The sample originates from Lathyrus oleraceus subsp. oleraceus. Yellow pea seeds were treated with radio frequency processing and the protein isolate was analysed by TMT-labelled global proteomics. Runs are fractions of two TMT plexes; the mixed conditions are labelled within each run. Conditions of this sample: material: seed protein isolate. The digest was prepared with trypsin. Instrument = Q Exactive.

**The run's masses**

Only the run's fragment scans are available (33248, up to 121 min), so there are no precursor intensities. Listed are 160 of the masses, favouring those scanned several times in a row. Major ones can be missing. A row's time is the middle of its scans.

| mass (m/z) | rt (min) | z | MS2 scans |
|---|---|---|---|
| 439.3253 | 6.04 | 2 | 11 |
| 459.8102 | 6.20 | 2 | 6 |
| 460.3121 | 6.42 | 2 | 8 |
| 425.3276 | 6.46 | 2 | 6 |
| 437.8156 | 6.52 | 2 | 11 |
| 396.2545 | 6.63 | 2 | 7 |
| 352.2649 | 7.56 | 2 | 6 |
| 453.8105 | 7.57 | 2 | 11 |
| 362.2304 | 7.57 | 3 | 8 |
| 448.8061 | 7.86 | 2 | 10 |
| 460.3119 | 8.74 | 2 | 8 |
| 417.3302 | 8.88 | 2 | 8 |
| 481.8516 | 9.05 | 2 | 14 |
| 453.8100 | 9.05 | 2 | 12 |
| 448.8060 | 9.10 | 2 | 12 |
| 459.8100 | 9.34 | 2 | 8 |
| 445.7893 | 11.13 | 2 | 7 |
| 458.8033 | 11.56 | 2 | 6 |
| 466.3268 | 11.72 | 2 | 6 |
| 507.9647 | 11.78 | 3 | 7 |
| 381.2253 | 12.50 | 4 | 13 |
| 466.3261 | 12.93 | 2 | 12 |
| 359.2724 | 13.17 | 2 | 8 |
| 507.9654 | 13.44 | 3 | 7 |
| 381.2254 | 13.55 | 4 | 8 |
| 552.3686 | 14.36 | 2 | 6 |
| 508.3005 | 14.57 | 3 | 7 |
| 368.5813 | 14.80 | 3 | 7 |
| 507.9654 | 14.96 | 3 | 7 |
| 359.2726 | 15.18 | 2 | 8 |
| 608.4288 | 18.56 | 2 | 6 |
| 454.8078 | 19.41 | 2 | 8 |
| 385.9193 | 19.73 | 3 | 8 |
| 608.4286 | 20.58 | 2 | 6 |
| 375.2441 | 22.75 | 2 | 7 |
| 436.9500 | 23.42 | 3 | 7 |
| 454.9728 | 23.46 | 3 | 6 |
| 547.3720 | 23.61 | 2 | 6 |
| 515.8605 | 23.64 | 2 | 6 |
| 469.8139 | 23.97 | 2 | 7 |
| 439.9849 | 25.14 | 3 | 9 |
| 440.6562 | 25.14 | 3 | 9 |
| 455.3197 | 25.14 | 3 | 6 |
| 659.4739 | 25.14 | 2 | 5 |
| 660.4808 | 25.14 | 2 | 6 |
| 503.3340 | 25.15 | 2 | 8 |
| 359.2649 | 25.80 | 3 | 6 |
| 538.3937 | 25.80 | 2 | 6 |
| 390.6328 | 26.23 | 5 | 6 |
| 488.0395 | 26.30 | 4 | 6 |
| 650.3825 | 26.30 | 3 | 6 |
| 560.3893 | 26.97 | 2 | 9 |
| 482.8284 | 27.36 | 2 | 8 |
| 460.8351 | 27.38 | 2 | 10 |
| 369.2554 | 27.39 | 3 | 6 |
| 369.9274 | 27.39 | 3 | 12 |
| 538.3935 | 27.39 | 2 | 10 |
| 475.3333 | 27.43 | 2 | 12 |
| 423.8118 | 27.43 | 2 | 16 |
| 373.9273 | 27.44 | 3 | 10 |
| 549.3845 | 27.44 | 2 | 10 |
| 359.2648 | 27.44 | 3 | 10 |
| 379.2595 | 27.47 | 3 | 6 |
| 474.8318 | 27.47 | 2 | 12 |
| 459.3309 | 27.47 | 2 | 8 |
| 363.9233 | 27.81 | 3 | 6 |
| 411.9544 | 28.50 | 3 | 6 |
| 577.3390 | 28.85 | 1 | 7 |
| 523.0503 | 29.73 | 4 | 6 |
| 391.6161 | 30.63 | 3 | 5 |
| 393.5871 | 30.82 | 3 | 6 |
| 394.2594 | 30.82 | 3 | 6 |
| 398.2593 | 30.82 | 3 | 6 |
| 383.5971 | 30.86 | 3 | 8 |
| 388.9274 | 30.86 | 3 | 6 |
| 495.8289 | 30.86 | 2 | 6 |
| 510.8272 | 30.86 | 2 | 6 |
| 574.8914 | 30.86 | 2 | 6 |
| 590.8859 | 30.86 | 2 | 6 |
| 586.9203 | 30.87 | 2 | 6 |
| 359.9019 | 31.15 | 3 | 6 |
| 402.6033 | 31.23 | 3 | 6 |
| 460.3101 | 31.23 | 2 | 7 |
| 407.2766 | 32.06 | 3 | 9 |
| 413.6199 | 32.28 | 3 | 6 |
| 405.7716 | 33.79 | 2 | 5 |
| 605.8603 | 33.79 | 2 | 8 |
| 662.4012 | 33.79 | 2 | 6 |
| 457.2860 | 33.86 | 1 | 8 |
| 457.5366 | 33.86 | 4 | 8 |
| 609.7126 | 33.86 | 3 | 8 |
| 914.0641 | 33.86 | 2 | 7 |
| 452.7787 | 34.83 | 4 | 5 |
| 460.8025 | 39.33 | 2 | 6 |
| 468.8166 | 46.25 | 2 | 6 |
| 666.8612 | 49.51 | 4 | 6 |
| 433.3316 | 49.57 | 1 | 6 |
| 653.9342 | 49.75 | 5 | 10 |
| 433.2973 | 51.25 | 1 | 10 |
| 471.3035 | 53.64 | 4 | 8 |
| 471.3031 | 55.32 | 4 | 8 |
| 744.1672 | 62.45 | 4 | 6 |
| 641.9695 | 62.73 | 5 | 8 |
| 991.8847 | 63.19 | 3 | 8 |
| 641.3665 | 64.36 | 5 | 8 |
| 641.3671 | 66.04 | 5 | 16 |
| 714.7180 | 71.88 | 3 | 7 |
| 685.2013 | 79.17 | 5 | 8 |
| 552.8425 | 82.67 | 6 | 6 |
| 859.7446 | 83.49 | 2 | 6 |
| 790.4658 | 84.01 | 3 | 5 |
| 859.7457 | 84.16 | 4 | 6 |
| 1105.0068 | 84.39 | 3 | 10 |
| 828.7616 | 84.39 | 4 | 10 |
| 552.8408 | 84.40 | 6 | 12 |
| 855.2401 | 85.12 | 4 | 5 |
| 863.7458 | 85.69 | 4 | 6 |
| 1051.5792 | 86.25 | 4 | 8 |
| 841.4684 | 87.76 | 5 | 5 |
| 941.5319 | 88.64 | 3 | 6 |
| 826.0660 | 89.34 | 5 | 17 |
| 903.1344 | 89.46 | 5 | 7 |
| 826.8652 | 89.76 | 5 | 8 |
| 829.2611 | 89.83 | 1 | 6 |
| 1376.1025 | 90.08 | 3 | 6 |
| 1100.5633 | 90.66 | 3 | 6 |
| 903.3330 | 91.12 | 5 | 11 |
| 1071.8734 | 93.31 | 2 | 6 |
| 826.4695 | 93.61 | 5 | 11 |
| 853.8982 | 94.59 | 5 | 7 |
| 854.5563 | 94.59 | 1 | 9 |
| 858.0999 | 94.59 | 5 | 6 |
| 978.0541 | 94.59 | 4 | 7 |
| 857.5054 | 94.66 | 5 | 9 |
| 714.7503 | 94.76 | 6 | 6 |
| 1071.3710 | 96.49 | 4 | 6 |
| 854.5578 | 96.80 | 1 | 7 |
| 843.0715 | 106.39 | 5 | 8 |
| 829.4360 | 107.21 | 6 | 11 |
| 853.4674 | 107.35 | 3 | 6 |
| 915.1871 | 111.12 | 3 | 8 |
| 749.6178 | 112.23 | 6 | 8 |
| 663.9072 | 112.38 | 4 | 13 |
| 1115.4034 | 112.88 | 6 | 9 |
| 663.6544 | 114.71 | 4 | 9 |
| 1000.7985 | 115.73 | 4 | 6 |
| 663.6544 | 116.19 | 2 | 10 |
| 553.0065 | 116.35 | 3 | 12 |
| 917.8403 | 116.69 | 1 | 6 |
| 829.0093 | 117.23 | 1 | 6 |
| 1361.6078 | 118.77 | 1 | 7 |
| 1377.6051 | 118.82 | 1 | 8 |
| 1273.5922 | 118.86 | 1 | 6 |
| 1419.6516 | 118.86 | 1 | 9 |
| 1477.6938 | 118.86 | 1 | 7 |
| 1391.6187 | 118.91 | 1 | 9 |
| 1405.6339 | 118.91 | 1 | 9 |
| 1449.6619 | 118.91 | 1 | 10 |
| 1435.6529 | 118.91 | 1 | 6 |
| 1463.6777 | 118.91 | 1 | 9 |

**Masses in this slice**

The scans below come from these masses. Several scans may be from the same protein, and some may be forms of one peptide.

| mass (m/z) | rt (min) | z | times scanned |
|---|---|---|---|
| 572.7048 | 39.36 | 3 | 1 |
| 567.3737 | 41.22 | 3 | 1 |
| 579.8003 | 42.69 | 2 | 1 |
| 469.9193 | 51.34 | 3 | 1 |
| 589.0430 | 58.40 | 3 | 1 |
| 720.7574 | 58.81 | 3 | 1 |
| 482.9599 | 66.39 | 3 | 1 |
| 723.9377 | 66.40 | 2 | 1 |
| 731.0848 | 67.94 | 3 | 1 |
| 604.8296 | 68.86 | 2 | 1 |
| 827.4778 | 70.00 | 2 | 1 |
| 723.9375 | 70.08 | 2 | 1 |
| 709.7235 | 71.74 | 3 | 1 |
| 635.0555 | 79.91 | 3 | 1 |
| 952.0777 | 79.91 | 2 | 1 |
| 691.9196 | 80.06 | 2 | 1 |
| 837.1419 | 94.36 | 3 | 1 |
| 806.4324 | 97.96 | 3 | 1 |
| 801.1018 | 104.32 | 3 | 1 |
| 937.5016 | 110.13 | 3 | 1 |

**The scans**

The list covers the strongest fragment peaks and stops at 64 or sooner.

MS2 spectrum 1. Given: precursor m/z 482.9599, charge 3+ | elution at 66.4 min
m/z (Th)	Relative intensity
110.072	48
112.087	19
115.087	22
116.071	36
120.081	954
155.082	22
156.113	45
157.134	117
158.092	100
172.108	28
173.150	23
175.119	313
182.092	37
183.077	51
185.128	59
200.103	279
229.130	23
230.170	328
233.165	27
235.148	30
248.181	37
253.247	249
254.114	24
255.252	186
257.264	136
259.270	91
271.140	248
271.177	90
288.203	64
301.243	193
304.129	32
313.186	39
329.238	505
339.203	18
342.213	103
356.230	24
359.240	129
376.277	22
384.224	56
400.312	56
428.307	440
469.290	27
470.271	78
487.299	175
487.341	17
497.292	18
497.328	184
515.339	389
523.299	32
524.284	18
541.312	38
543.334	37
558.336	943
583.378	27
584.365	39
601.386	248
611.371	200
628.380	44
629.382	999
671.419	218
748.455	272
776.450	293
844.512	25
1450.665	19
Proposed sequence: (+229.16)-VVSNFIAQALR (50%); else (+229.16)-VVSNFIAQAIR (50%)
The sequence fits with Ile and with Leu.
Source protein: UDP-glucuronate decarboxylase (KIW84_057832, A0A9D4X711)
Interpreted peaks (first sequence):
imm R-NH3: 112.09
imm F: 120.08
int IA-CO: 157.13
y1-NH3: 158.09
int AQ-CO: 172.11
y1: 175.12
int IA: 185.13
int AQ: 200.10
whole tag: 230.17
int AQA: 271.14
y2-NH3: 271.18
y2: 288.20
a1: 301.24
int IAQ: 313.19
b1: 329.24
y3-NH3: 342.21
y3: 359.24
int IAQA: 384.22
a2: 400.31
b2: 428.31
y4-H2O: 469.29
y4-NH3: 470.27
y4: 487.30
a3: 487.34
b3-H2O: 497.33
b3: 515.34
y5-NH3: 541.31
y5: 558.34
a4: 601.39
b4-H2O: 611.37
b4: 629.38
y6: 671.42
a5: 748.46
b5: 776.45

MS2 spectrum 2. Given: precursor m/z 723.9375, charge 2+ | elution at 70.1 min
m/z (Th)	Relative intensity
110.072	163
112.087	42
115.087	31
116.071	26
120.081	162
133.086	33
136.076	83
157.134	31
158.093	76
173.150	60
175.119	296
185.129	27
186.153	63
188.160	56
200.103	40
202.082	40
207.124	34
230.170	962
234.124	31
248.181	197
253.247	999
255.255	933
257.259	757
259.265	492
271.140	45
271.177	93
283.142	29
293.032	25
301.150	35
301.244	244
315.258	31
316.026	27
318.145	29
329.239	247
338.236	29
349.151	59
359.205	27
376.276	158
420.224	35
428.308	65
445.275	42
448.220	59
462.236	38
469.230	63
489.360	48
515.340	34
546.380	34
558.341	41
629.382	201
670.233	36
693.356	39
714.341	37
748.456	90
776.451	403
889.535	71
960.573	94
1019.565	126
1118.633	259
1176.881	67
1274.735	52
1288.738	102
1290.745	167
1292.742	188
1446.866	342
Proposed sequence: (+229.16)-VVSNFIAQALR (50%); else (+229.16)-VVSNFIAQAIR (50%)
The sequence fits with Ile and with Leu.
Source protein: UDP-glucuronate decarboxylase (KIW84_057832, A0A9D4X711)
Interpreted peaks (first sequence):
imm R-NH3: 112.09
imm F: 120.08
y1-NH3: 158.09
y1: 175.12
whole tag: 230.17
int AQA: 271.14
y2-NH3: 271.18
int VSN-H2O: 283.14
int VSN: 301.15
a1: 301.24
b1: 329.24
int SNF: 349.15
b2: 428.31
int VSNF: 448.22
int SNFI: 462.24
b3: 515.34
y5: 558.34
b4: 629.38
a5: 748.46
b5: 776.45
b6: 889.54
b7: 960.57
y9: 1019.57
y10: 1118.63
precursor: 1446.87

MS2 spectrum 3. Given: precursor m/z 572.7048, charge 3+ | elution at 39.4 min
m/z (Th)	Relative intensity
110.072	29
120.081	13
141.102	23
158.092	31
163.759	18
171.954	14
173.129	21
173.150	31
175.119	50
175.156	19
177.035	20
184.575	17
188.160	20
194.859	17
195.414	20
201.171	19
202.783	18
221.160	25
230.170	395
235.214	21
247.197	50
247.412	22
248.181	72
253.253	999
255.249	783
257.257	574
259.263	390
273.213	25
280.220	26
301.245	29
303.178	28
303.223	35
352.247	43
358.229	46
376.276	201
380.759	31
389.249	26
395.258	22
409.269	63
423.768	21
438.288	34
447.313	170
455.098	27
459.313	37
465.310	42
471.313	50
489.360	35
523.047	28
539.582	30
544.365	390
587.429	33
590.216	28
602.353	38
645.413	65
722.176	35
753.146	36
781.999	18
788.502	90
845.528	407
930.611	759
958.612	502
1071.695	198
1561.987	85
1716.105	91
Proposed sequence: (+229.16)-K(+229.16)GSGGLITPAK(+229.16) (99%)
Source protein: a variant or close relative of Nucleolar protein 5-1 (KIW84_025342, A0A9D5B8V1)
Interpreted peaks:
whole tag: 230.17
y1: 376.28
y2: 447.31
y3: 544.37
b1: 587.43
y4: 645.41
b4: 788.50
b5: 845.53
a6: 930.61
b6: 958.61
b7: 1071.70
precursor: 1716.11

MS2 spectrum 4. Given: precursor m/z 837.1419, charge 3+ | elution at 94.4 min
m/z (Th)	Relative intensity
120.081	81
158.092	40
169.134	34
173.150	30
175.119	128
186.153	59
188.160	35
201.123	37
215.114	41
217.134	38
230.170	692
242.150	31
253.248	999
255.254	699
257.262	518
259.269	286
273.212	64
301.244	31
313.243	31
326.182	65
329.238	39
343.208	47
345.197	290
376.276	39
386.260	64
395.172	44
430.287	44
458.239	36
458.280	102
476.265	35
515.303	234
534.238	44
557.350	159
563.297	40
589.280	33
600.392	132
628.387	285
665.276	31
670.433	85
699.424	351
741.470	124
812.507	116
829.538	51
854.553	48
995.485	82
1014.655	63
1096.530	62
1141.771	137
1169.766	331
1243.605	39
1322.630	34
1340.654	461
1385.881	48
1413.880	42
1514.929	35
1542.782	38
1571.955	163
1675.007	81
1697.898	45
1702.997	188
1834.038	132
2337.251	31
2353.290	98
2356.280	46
Proposed sequence: (+229.16)-DLGLAIK(+229.16)PFTGMMISLMGR (99%)
Source protein: Poly [ADP-ribose] polymerase (KIW84_074439, A0A9D4VTX5)
Interpreted peaks:
imm F: 120.08
y1-NH3: 158.09
y1: 175.12
y2-NH3: 215.11
whole tag: 230.17
int GLA: 242.15
b1: 345.20
a2: 430.29
b2: 458.28
y4: 476.27
b3: 515.30
int PFTGM: 534.24
y5: 563.30
a4: 600.39
b4: 628.39
int PFTGMM: 665.28
b5: 699.42
b6: 812.51
y9: 995.49
y10: 1096.53
a7: 1141.77
b7: 1169.77
y11: 1243.61
y12: 1340.65
b9: 1413.88
b10: 1514.93
b11: 1571.96
a12: 1675.01
y13: 1697.90
b12: 1703.00
b13: 1834.04

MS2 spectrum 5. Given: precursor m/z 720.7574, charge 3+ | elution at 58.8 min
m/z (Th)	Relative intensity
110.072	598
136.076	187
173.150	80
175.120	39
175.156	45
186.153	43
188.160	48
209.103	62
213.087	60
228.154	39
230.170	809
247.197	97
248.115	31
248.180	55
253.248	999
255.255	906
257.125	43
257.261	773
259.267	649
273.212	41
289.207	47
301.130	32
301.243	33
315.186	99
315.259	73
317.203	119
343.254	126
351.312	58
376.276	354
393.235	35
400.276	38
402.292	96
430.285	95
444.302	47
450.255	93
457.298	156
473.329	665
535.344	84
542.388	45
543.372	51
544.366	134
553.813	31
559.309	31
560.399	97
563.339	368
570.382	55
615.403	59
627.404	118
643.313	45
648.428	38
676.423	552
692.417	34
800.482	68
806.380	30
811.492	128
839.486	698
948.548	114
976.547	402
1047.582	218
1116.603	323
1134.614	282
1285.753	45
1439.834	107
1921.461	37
Proposed sequence: (+229.16)-YGLIYHASLIGQAAPK(+229.16) (99%)
Source protein: Nucleolar protein 5-1 (KIW84_025342, A0A9D5B8V1)
Interpreted peaks:
imm H: 110.07
imm Y: 136.08
int HA: 209.10
whole tag: 230.17
int GQA: 257.13
int YH: 301.13
y1: 376.28
b1: 393.24
b2: 450.26
y2: 473.33
a3: 535.34
y3: 544.37
b3: 563.34
y4: 615.40
a4: 648.43
b4: 676.42
y6: 800.48
a5: 811.49
b5: 839.49
a6: 948.55
b6: 976.55
b7: 1047.58
b8-H2O: 1116.60
b8: 1134.61

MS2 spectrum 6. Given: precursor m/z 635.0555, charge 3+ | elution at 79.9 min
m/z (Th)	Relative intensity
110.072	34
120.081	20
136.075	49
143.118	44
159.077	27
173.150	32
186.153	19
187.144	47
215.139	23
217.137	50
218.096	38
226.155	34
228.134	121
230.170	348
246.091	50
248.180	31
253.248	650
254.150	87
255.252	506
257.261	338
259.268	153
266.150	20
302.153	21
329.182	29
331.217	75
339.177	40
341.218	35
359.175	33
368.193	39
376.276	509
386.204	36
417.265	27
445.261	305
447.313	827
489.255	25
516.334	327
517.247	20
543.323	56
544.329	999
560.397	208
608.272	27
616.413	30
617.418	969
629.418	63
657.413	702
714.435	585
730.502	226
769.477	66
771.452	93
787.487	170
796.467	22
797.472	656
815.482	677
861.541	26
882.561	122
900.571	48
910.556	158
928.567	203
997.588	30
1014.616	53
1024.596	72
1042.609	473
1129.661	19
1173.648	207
Proposed sequence: (+229.16)-TNVIGTLNMLGLAK(+229.16) (99%)
Source protein: UDP-glucuronate decarboxylase (KIW84_057832, A0A9D4X711)
Interpreted peaks:
int GT: 159.08
int TL-CO: 187.14
int TL: 215.14
int NM-CO: 218.10
int LN: 228.13
whole tag: 230.17
int NM: 246.09
int MLG: 302.15
int TLN: 329.18
b1: 331.22
int LNM: 359.18
y1: 376.28
int GTLN: 386.20
a2: 417.27
b2: 445.26
y2: 447.31
a3: 516.33
b3: 544.33
y3: 560.40
y4: 617.42
a4: 629.42
b4: 657.41
b5: 714.44
y5: 730.50
a6: 787.49
b6-H2O: 797.47
b6: 815.48
y6: 861.54
a7: 900.57
b7-H2O: 910.56
b7: 928.57
a8: 1014.62
b8-H2O: 1024.60
b8: 1042.61
b9: 1173.65

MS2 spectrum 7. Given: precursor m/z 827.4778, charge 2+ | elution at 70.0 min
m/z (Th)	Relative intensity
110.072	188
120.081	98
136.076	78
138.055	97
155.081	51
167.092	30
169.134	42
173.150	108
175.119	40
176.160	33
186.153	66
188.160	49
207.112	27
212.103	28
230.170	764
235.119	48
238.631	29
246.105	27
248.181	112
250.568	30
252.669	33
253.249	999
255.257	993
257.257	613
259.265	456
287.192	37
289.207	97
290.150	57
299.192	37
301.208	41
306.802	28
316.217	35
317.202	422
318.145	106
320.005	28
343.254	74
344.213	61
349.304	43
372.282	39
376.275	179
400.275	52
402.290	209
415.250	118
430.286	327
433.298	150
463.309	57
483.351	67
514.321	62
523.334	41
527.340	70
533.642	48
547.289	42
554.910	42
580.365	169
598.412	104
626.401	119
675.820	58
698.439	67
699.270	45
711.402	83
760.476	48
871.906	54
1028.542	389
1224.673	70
Proposed sequence: (+229.16)-SLPVPGYMFGK(+229.16) (99%)
Source protein: Poly [ADP-ribose] polymerase (KIW84_074439, A0A9D4VTX5)
Interpreted peaks:
imm F: 120.08
imm Y: 136.08
whole tag: 230.17
a1: 289.21
b1: 317.20
int PGY: 318.15
y1: 376.28
a2: 402.29
b2: 430.29
y2: 433.30
b3: 527.34
y3: 580.37
a4: 598.41
b4: 626.40
y4: 711.40
y7: 1028.54
y9: 1224.67

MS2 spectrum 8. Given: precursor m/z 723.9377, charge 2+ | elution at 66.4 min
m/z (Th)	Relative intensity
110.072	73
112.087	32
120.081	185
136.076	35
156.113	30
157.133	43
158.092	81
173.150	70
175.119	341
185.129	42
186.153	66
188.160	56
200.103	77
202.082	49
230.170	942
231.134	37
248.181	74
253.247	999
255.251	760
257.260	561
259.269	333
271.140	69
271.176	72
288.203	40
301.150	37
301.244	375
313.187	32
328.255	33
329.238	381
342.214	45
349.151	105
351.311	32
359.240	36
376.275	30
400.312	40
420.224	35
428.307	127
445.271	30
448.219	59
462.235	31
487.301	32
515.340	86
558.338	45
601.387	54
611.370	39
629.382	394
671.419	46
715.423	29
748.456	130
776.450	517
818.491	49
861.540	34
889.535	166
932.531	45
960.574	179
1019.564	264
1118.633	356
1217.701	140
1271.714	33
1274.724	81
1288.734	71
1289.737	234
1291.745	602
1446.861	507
Proposed sequence: (+229.16)-VVSNFIAQALR (50%); else (+229.16)-VVSNFIAQAIR (50%)
The sequence fits with Ile and with Leu.
Source protein: UDP-glucuronate decarboxylase (KIW84_057832, A0A9D4X711)
Interpreted peaks (first sequence):
imm R-NH3: 112.09
imm F: 120.08
y1-NH3: 158.09
y1: 175.12
whole tag: 230.17
int AQA: 271.14
y2-NH3: 271.18
y2: 288.20
int VSN: 301.15
a1: 301.24
int IAQ: 313.19
b1: 329.24
y3-NH3: 342.21
int SNF: 349.15
y3: 359.24
a2: 400.31
b2: 428.31
int VSNF: 448.22
int SNFI: 462.24
y4: 487.30
b3: 515.34
y5: 558.34
a4: 601.39
b4-H2O: 611.37
b4: 629.38
y6: 671.42
precursor-NH3++: 715.42
a5: 748.46
b5: 776.45
y7: 818.49
a6: 861.54
b6: 889.54
y8: 932.53
b7: 960.57
y9: 1019.56
y10: 1118.63
precursor: 1446.86

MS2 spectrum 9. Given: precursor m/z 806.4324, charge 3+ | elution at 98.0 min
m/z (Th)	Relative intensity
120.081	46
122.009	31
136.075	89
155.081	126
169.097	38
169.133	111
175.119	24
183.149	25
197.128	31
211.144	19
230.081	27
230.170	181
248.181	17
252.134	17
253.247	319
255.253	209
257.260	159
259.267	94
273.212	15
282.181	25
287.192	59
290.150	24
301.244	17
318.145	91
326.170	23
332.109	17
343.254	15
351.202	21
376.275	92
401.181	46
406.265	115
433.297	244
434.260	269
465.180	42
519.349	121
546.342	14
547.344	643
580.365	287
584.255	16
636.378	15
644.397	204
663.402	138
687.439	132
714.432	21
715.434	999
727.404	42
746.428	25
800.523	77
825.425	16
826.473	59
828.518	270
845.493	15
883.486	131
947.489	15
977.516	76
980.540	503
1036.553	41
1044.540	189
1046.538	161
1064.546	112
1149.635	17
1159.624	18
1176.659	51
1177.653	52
Relative to scan 7, this peptide measures about 763.33 Da heavier. The peaks in common include scan 7's y1, y2 and y3.
Proposed sequence: [+229.1629]-GFLPAIC[+45.9877]SLPVPGYM[+15.9949]FGK[+229.1629] (90%)
Source protein: Poly [ADP-ribose] polymerase (KIW84_074439, A0A9D4VTX5)
Interpreted peaks:
imm F: 120.08
imm Y: 136.08
int PG: 155.08
int PA: 169.10
int PV-CO: 169.13
int LP-CO: 183.15
int PV: 197.13
int LP: 211.14
whole tag: 230.17
int LPA: 282.18
b1: 287.19
int PGY: 318.15
int PVPG: 351.20
y1: 376.28
a2: 406.27
y2: 433.30
b2: 434.26
int PGYM[+15.9949]: 465.18
a3: 519.35
b3: 547.34
y3: 580.37
b4: 644.40
y4-CH4SO: 663.40
a5: 687.44
b5: 715.43
y4: 727.40
a6: 800.52
b6: 828.52
y6-CH4SO: 883.49
y6: 947.49
b7: 977.52
y7-CH4SO: 980.54
a8: 1036.55
y7: 1044.54
b8-H2O: 1046.54
b8: 1064.55
b9-H2O: 1159.62
y9-CH4SO: 1176.66
y9-CH4SO M+1: 1177.65

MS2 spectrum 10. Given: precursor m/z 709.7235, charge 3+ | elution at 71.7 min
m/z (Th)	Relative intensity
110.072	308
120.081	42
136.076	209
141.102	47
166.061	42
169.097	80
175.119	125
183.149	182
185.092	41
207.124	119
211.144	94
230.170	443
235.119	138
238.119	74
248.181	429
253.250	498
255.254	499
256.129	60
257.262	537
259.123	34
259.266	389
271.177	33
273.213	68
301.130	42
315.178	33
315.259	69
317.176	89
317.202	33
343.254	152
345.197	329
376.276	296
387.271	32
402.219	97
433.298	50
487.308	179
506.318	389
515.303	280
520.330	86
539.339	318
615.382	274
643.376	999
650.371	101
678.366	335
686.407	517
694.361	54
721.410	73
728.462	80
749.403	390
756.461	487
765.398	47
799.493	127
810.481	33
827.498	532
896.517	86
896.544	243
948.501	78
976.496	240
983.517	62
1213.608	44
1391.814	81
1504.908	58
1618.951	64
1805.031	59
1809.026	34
Proposed sequence: [+229.1629]-IYHLAC[+45.9877]PASPIFYK[+229.1629] (90%)
Source protein: UDP-glucuronate decarboxylase (KIW84_057832, A0A9D4X711)
Interpreted peaks:
imm H: 110.07
imm F: 120.08
imm Y: 136.08
int PA-CO: 141.10
int PA: 169.10
int PI-CO: 183.15
int SP: 185.09
int PI: 211.14
whole tag: 230.17
int PAS-H2O: 238.12
int PAS: 256.13
int YH: 301.13
a1: 315.26
b1: 343.25
y1: 376.28
b2: 506.32
y2: 539.34
a3: 615.38
b3: 643.38
y3: 686.41
a4: 728.46
b4: 756.46
y4: 799.49
b5: 827.50
y5: 896.54
a6: 948.50
b6: 976.50
b9-H2O: 1213.61

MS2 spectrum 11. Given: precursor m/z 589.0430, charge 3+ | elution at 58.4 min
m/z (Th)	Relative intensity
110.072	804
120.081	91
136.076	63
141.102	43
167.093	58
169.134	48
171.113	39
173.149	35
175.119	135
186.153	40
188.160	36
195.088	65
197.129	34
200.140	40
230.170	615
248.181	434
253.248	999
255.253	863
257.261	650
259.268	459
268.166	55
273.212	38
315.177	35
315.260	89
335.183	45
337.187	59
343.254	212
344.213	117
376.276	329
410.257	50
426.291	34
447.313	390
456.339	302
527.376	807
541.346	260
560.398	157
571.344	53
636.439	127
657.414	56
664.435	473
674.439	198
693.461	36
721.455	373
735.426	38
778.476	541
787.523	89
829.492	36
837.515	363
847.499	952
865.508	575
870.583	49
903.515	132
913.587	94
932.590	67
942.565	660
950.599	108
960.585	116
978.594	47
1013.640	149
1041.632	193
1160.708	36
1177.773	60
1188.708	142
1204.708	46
Proposed sequence: (+229.16)-LIAHGGSLINLAK(+229.16) (70%); else (+229.16)-LIAHGGSLLNLAK(+229.16) (30%)
The sequence fits with Ile and with Leu.
Source protein: Nucleolar protein 5-1 (KIW84_025342, A0A9D5B8V1)
Interpreted peaks (first sequence):
imm H: 110.07
int HG-CO: 167.09
int HG: 195.09
whole tag: 230.17
a1: 315.26
b1: 343.25
y1: 376.28
y2: 447.31
b2: 456.34
b3: 527.38
y3: 560.40
a4: 636.44
y4-NH3: 657.41
b4: 664.44
y4: 674.44
a5: 693.46
b5: 721.46
b6: 778.48
y5: 787.52
a7: 837.52
b7-H2O: 847.50
b7: 865.51
a8: 950.60
b8-H2O: 960.59
b8: 978.59

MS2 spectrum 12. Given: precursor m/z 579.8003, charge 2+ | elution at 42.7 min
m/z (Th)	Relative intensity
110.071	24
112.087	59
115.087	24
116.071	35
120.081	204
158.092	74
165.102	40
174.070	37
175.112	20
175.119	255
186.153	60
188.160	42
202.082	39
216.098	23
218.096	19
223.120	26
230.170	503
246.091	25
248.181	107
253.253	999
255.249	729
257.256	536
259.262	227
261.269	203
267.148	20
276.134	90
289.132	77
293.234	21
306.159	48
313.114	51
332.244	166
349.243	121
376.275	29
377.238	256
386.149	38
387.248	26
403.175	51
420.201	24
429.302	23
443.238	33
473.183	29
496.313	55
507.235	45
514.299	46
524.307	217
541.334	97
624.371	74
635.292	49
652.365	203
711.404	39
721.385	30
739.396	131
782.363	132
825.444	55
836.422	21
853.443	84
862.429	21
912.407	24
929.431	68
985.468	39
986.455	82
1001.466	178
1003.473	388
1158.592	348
Proposed sequence: (+229.16)-FFQSNMR (99%)
Source protein: UDP-glucuronate decarboxylase (KIW84_057832, A0A9D4X711)
Interpreted peaks:
imm R-NH3: 112.09
imm F: 120.08
y1-NH3: 158.09
y1: 175.12
whole tag: 230.17
y2-NH3: 289.13
y2: 306.16
a1: 349.24
b1: 377.24
y3-NH3: 403.18
y3: 420.20
a2: 496.31
y4: 507.24
b2: 524.31
a3: 624.37
y5: 635.29
b3: 652.37
a4: 711.40
b4-H2O: 721.39
b4: 739.40
y6: 782.36
a5: 825.44
b5-NH3: 836.42
b5: 853.44
precursor: 1158.59

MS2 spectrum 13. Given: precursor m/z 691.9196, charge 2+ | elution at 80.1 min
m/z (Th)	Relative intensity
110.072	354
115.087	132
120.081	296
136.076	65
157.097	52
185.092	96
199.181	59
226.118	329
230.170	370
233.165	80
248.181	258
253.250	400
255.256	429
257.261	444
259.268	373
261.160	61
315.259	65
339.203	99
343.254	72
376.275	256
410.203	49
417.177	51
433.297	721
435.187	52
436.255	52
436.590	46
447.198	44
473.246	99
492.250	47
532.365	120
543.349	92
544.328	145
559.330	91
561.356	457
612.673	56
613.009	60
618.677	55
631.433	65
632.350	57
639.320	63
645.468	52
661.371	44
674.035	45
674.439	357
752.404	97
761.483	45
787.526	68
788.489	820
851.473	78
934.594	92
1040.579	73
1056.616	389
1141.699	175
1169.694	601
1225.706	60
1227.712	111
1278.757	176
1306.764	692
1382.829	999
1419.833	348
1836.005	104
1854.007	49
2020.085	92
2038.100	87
Proposed sequence: [+229.1629]-IC[+45.9877]FLVGVK[+229.1629] (85%); else none of these (15%)
Source protein: Poly [ADP-ribose] polymerase (KIW84_074439, A0A9D4VTX5)
Interpreted peaks:
imm F: 120.08
whole tag: 230.17
a1: 315.26
b1: 343.25
y1: 376.28
b2: 492.25
y3: 532.37
y4: 631.43
b3: 639.32
b4: 752.40
b5: 851.47
y7: 1040.58
precursor: 1382.83

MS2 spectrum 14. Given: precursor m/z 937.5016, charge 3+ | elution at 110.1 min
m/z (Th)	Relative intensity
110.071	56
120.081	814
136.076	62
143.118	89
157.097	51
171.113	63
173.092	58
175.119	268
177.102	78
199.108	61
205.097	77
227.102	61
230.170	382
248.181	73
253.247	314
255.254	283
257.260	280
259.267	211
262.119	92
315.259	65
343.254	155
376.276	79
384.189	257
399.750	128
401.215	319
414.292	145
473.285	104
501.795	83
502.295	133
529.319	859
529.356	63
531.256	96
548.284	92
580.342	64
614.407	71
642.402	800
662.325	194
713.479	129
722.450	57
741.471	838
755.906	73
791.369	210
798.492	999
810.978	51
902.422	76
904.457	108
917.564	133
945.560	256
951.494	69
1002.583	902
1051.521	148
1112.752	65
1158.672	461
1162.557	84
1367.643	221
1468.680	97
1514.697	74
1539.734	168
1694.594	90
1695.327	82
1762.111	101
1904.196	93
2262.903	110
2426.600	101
Proposed sequence: (+229.16)-LADLVGFGVGIATGMQFIENFPER (99%)
Source protein: Peroxisomal fatty acid beta-oxidation multifunctional protein mfp2 (KIW84_014301, A0A9D5GZ09)
Interpreted peaks:
imm F: 120.08
int GI-CO: 143.12
int VG: 157.10
int GI: 171.11
int AT: 173.09
y1: 175.12
int GF-CO: 177.10
int PE-CO: 199.11
int GF: 205.10
int PE: 227.10
whole tag: 230.17
int NF: 262.12
a1: 315.26
b1: 343.25
y3-NH3: 384.19
y3: 401.22
b2: 414.29
b3: 529.32
y4-NH3: 531.26
y4: 548.28
a4: 614.41
b4: 642.40
y5: 662.33
a5: 713.48
b5: 741.47
y6: 791.37
b6: 798.49
y7: 904.46
a7: 917.56
b7: 945.56
b8: 1002.58
y8: 1051.52
b10: 1158.67
y9-NH3: 1162.56
y11: 1367.64
y12: 1468.68
y13: 1539.73

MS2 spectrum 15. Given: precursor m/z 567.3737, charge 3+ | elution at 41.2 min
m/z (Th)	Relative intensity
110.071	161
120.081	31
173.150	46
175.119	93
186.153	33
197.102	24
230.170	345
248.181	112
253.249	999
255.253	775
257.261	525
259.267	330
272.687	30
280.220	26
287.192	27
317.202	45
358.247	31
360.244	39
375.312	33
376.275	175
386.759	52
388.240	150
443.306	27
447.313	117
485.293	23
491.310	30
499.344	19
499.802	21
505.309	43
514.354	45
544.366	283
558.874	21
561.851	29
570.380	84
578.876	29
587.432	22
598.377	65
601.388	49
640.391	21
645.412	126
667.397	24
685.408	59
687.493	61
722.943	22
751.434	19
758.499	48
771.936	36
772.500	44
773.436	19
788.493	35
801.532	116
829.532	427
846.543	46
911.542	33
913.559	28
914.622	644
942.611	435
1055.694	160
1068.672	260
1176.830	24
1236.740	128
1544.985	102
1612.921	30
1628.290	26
Proposed sequence: (+229.16)-K(+229.16)GAGGLITPAK(+229.16) (99%)
Source protein: Nucleolar protein 5-1 (KIW84_025342, A0A9D5B8V1)
Interpreted peaks:
whole tag: 230.17
y3++: 272.69
b3++: 358.25
y1: 376.28
b4++: 386.76
y2: 447.31
y3: 544.37
b8++: 578.88
b1: 587.43
y4: 645.41
a3: 687.49
y5: 758.50
b4: 772.50
a5: 801.53
b5: 829.53
a6: 914.62
b6: 942.61
b7: 1055.69

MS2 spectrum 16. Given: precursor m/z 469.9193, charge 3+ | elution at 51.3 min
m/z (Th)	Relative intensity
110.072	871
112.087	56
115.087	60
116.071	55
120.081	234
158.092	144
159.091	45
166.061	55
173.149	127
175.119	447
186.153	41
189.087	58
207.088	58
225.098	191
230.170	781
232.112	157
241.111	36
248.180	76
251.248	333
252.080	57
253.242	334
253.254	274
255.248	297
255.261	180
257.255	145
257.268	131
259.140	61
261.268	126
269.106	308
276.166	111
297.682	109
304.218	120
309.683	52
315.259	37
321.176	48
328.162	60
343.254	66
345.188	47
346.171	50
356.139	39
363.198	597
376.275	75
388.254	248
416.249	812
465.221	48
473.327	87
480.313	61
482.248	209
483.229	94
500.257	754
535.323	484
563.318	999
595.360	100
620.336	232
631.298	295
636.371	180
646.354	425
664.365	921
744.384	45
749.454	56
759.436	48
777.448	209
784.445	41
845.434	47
Proposed sequence: (+229.16)-WFTLMHSTR (99%)
Source protein: Poly [ADP-ribose] polymerase (KIW84_074439, A0A9D4VTX5)
Interpreted peaks:
imm H: 110.07
imm R-NH3: 112.09
imm F: 120.08
y1-NH3: 158.09
imm W: 159.09
y1: 175.12
int ST: 189.09
int HS-H2O: 207.09
int HS: 225.10
whole tag: 230.17
int MH-CO: 241.11
y2-NH3: 259.14
int MH: 269.11
y2: 276.17
y3-H2O: 345.19
y3-NH3: 346.17
int MHS: 356.14
y3: 363.20
a1: 388.25
b1: 416.25
y4-H2O: 482.25
y4-NH3: 483.23
y4: 500.26
a2: 535.32
b2: 563.32
y5: 631.30
a3: 636.37
b3-H2O: 646.35
b3: 664.37
y6: 744.38
a4: 749.45
b4-H2O: 759.44
b4: 777.45
y7: 845.43

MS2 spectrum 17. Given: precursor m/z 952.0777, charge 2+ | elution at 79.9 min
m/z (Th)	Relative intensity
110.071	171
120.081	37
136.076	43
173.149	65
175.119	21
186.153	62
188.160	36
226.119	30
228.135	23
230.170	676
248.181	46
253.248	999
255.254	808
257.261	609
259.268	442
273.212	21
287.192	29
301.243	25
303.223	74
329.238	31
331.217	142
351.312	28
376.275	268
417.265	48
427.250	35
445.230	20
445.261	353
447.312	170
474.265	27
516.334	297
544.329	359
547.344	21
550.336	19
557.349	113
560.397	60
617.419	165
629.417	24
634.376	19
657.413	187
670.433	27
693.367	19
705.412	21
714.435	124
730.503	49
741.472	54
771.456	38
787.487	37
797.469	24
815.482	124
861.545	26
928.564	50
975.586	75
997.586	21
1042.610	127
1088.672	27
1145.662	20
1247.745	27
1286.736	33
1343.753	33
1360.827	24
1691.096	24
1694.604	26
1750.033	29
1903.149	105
The same neutral mass as scan 6, at another charge and at about the same time. Recurring here: that scan's b7, b8, y1, y2, y3, y4, y5 and y6.
Proposed sequence: (+229.16)-TNVIGTLNMLGLAK(+229.16) (99%)
Source protein: UDP-glucuronate decarboxylase (KIW84_057832, A0A9D4X711)
Interpreted peaks:
whole tag: 230.17
a1: 303.22
b1: 331.22
y1: 376.28
a2: 417.27
b2-H2O: 427.25
b2: 445.26
y2: 447.31
a3: 516.33
b3: 544.33
y3: 560.40
y4: 617.42
a4: 629.42
b4: 657.41
b5: 714.44
y5: 730.50
a6: 787.49
b6-H2O: 797.47
b6: 815.48
y6: 861.55
b7: 928.56
y7: 975.59
b8: 1042.61
y8: 1088.67
b10: 1286.74
b11: 1343.75
precursor: 1903.15

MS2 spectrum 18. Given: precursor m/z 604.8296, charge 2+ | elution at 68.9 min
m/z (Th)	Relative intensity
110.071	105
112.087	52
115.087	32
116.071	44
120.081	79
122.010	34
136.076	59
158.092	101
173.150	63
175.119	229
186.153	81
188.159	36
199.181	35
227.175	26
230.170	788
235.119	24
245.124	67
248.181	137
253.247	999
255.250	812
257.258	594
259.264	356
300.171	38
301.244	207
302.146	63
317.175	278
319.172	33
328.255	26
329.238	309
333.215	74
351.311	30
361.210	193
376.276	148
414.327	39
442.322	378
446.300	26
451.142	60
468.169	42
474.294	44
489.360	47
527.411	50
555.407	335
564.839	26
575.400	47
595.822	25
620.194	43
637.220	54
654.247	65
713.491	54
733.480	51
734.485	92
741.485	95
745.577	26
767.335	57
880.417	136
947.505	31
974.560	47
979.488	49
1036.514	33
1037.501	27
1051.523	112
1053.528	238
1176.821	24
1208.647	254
Proposed sequence: [+229.1629]-VLLWC[+45.9877]GSR (90%)
Source protein: Poly [ADP-ribose] polymerase (KIW84_074439, A0A9D4VTX5)
Interpreted peaks:
imm R-NH3: 112.09
y1-NH3: 158.09
y1: 175.12
whole tag: 230.17
y2-NH3: 245.12
a1: 301.24
y3-NH3: 302.15
y3: 319.17
b1: 329.24
a2: 414.33
b2: 442.32
y4-NH3: 451.14
y4: 468.17
a3: 527.41
b3: 555.41
precursor-H2O++: 595.82
y5-NH3: 637.22
y5: 654.25
a4: 713.49
b4: 741.49
y6: 767.34
y7: 880.42
b6: 947.51
precursor: 1208.65

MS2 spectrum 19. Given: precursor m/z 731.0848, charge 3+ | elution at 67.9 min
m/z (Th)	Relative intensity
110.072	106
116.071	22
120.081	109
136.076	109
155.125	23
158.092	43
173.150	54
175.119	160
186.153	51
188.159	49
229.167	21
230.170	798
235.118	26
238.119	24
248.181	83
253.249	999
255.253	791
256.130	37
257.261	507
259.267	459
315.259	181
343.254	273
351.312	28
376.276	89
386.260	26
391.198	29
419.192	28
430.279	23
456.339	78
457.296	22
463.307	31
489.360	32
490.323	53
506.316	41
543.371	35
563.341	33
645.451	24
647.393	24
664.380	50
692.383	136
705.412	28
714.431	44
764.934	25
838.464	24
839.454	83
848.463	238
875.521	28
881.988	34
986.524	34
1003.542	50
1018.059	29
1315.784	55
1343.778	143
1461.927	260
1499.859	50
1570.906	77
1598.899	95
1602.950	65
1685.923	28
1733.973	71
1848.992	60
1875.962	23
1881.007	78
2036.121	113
Proposed sequence: (+229.16)-LYGEFFK(+229.16)PSAYLAAR (99%)
Source protein: Peroxisomal fatty acid beta-oxidation multifunctional protein mfp2 (KIW84_014301, A0A9D5GZ09)
Interpreted peaks:
imm F: 120.08
imm Y: 136.08
y1-NH3: 158.09
y1: 175.12
whole tag: 230.17
int PSA-H2O: 238.12
int PSA: 256.13
a1: 315.26
b1: 343.25
int PSAY: 419.19
y4: 430.28
b2: 506.32
b3: 563.34
y6: 664.38
b4: 692.38
b5: 839.45
y8: 848.46
b6: 986.52
a7: 1315.78
b7: 1343.78
y11: 1499.86
a10: 1570.91
b10: 1598.90
y13: 1685.92
y14: 1848.99

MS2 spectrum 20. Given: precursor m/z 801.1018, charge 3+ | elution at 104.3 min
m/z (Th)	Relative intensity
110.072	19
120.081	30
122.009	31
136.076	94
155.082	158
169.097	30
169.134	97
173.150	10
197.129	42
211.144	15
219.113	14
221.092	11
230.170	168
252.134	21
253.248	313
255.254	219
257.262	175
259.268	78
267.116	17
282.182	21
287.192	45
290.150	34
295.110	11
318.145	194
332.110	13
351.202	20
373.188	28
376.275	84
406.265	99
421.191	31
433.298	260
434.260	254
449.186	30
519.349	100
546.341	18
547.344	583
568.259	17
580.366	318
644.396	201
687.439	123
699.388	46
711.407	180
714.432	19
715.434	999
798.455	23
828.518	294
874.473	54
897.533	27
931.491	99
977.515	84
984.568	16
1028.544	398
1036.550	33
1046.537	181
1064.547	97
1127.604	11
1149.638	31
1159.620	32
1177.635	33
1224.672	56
Relative to scan 9, this peptide measures about 15.99 Da lighter. Shared peaks include that scan's b4, b5, b6, b7, b8, y1, y2 and y3. Moved by the same mass: scan 9's y4 to 711.41, y6 to 931.49, y7 to 1028.54.
Proposed sequence: [+229.1629]-GFLPAIC[+45.9877]SLPVPGYMFGK[+229.1629] (90%)
Source protein: Poly [ADP-ribose] polymerase (KIW84_074439, A0A9D4VTX5)
Interpreted peaks:
imm F: 120.08
imm Y: 136.08
int PG: 155.08
int PA: 169.10
int PV-CO: 169.13
int PV: 197.13
int LP: 211.14
int GY: 221.09
whole tag: 230.17
int YM-CO: 267.12
int LPA: 282.18
b1: 287.19
int YM: 295.11
int PGY: 318.15
int PVPG: 351.20
y1: 376.28
a2: 406.27
y2: 433.30
b2: 434.26
int PGYM: 449.19
a3: 519.35
b3: 547.34
y3: 580.37
b4: 644.40
a5: 687.44
y4: 711.41
b5: 715.43
b6: 828.52
y5: 874.47
y6: 931.49
b7: 977.52
y7: 1028.54
a8: 1036.55
b8-H2O: 1046.54
b8: 1064.55
y8: 1127.60
a9: 1149.64
b9-H2O: 1159.62
b9: 1177.64
y9: 1224.67

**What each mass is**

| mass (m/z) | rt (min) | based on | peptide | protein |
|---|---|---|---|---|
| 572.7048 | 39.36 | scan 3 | (+229.16)-K(+229.16)GSGGLITPAK(+229.16) | a variant or close relative of Nucleolar protein 5-1 (A0A9D5B8V1) |
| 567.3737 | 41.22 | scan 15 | (+229.16)-K(+229.16)GAGGLITPAK(+229.16) | Nucleolar protein 5-1 (A0A9D5B8V1) |
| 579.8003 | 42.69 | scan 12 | (+229.16)-FFQSNMR | UDP-glucuronate decarboxylase (A0A9D4X711) |
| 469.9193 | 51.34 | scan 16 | (+229.16)-WFTLMHSTR | Poly [ADP-ribose] polymerase (A0A9D4VTX5) |
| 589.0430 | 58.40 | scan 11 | (+229.16)-LIAHGGSLINLAK(+229.16) (I or L uncertain) | Nucleolar protein 5-1 (A0A9D5B8V1) |
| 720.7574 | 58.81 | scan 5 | (+229.16)-YGLIYHASLIGQAAPK(+229.16) | Nucleolar protein 5-1 (A0A9D5B8V1) |
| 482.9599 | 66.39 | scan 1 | (+229.16)-VVSNFIAQALR (I or L uncertain) | UDP-glucuronate decarboxylase (A0A9D4X711) |
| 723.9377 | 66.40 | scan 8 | (+229.16)-VVSNFIAQALR (I or L uncertain) | UDP-glucuronate decarboxylase (A0A9D4X711) |
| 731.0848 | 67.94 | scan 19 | (+229.16)-LYGEFFK(+229.16)PSAYLAAR | Peroxisomal fatty acid beta-oxidation multifunctional protein mfp2 (A0A9D5GZ09) |
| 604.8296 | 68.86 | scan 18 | [+229.1629]-VLLWC[+45.9877]GSR | Poly [ADP-ribose] polymerase (A0A9D4VTX5) |
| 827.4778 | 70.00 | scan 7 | (+229.16)-SLPVPGYMFGK(+229.16) | Poly [ADP-ribose] polymerase (A0A9D4VTX5) |
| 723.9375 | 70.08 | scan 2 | (+229.16)-VVSNFIAQALR (I or L uncertain) | UDP-glucuronate decarboxylase (A0A9D4X711) |
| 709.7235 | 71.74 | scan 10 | [+229.1629]-IYHLAC[+45.9877]PASPIFYK[+229.1629] | UDP-glucuronate decarboxylase (A0A9D4X711) |
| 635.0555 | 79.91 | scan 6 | (+229.16)-TNVIGTLNMLGLAK(+229.16) | UDP-glucuronate decarboxylase (A0A9D4X711) |
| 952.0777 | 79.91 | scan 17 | (+229.16)-TNVIGTLNMLGLAK(+229.16) | UDP-glucuronate decarboxylase (A0A9D4X711) |
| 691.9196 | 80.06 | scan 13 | [+229.1629]-IC[+45.9877]FLVGVK[+229.1629] | Poly [ADP-ribose] polymerase (A0A9D4VTX5) |
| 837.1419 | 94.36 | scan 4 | (+229.16)-DLGLAIK(+229.16)PFTGMMISLMGR | Poly [ADP-ribose] polymerase (A0A9D4VTX5) |
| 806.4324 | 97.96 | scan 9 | [+229.1629]-GFLPAIC[+45.9877]SLPVPGYM[+15.9949]FGK[+229.1629] | Poly [ADP-ribose] polymerase (A0A9D4VTX5) |
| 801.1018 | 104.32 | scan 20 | [+229.1629]-GFLPAIC[+45.9877]SLPVPGYMFGK[+229.1629] | Poly [ADP-ribose] polymerase (A0A9D4VTX5) |
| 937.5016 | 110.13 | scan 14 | (+229.16)-LADLVGFGVGIATGMQFIENFPER | Peroxisomal fatty acid beta-oxidation multifunctional protein mfp2 (A0A9D5GZ09) |

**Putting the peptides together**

- Scans 1, 2, 6, 8, 10, 12 and 17: 4 peptides of UDP-glucuronate decarboxylase (KIW84_057832, A0A9D4X711). These scans cover residues 28-34, 101-114, 123-136 and 218-228 of its 346 residues.
- Scans 3, 5, 11 and 15: 4 peptides of Nucleolar protein 5-1 (KIW84_025342, A0A9D5B8V1) or of its close relatives.
- Scans 4, 7, 9, 13, 16, 18 and 20: 6 peptides of Poly [ADP-ribose] polymerase (KIW84_074439, A0A9D4VTX5). These scans cover residues 180-198, 529-537, 650-657, 668-685 and 794-801 of its 813 residues.
- Scans 14 and 19: 2 peptides of Peroxisomal fatty acid beta-oxidation multifunctional protein mfp2 (KIW84_014301, A0A9D5GZ09). These scans cover residues 535-558 and 690-704 of its 722 residues.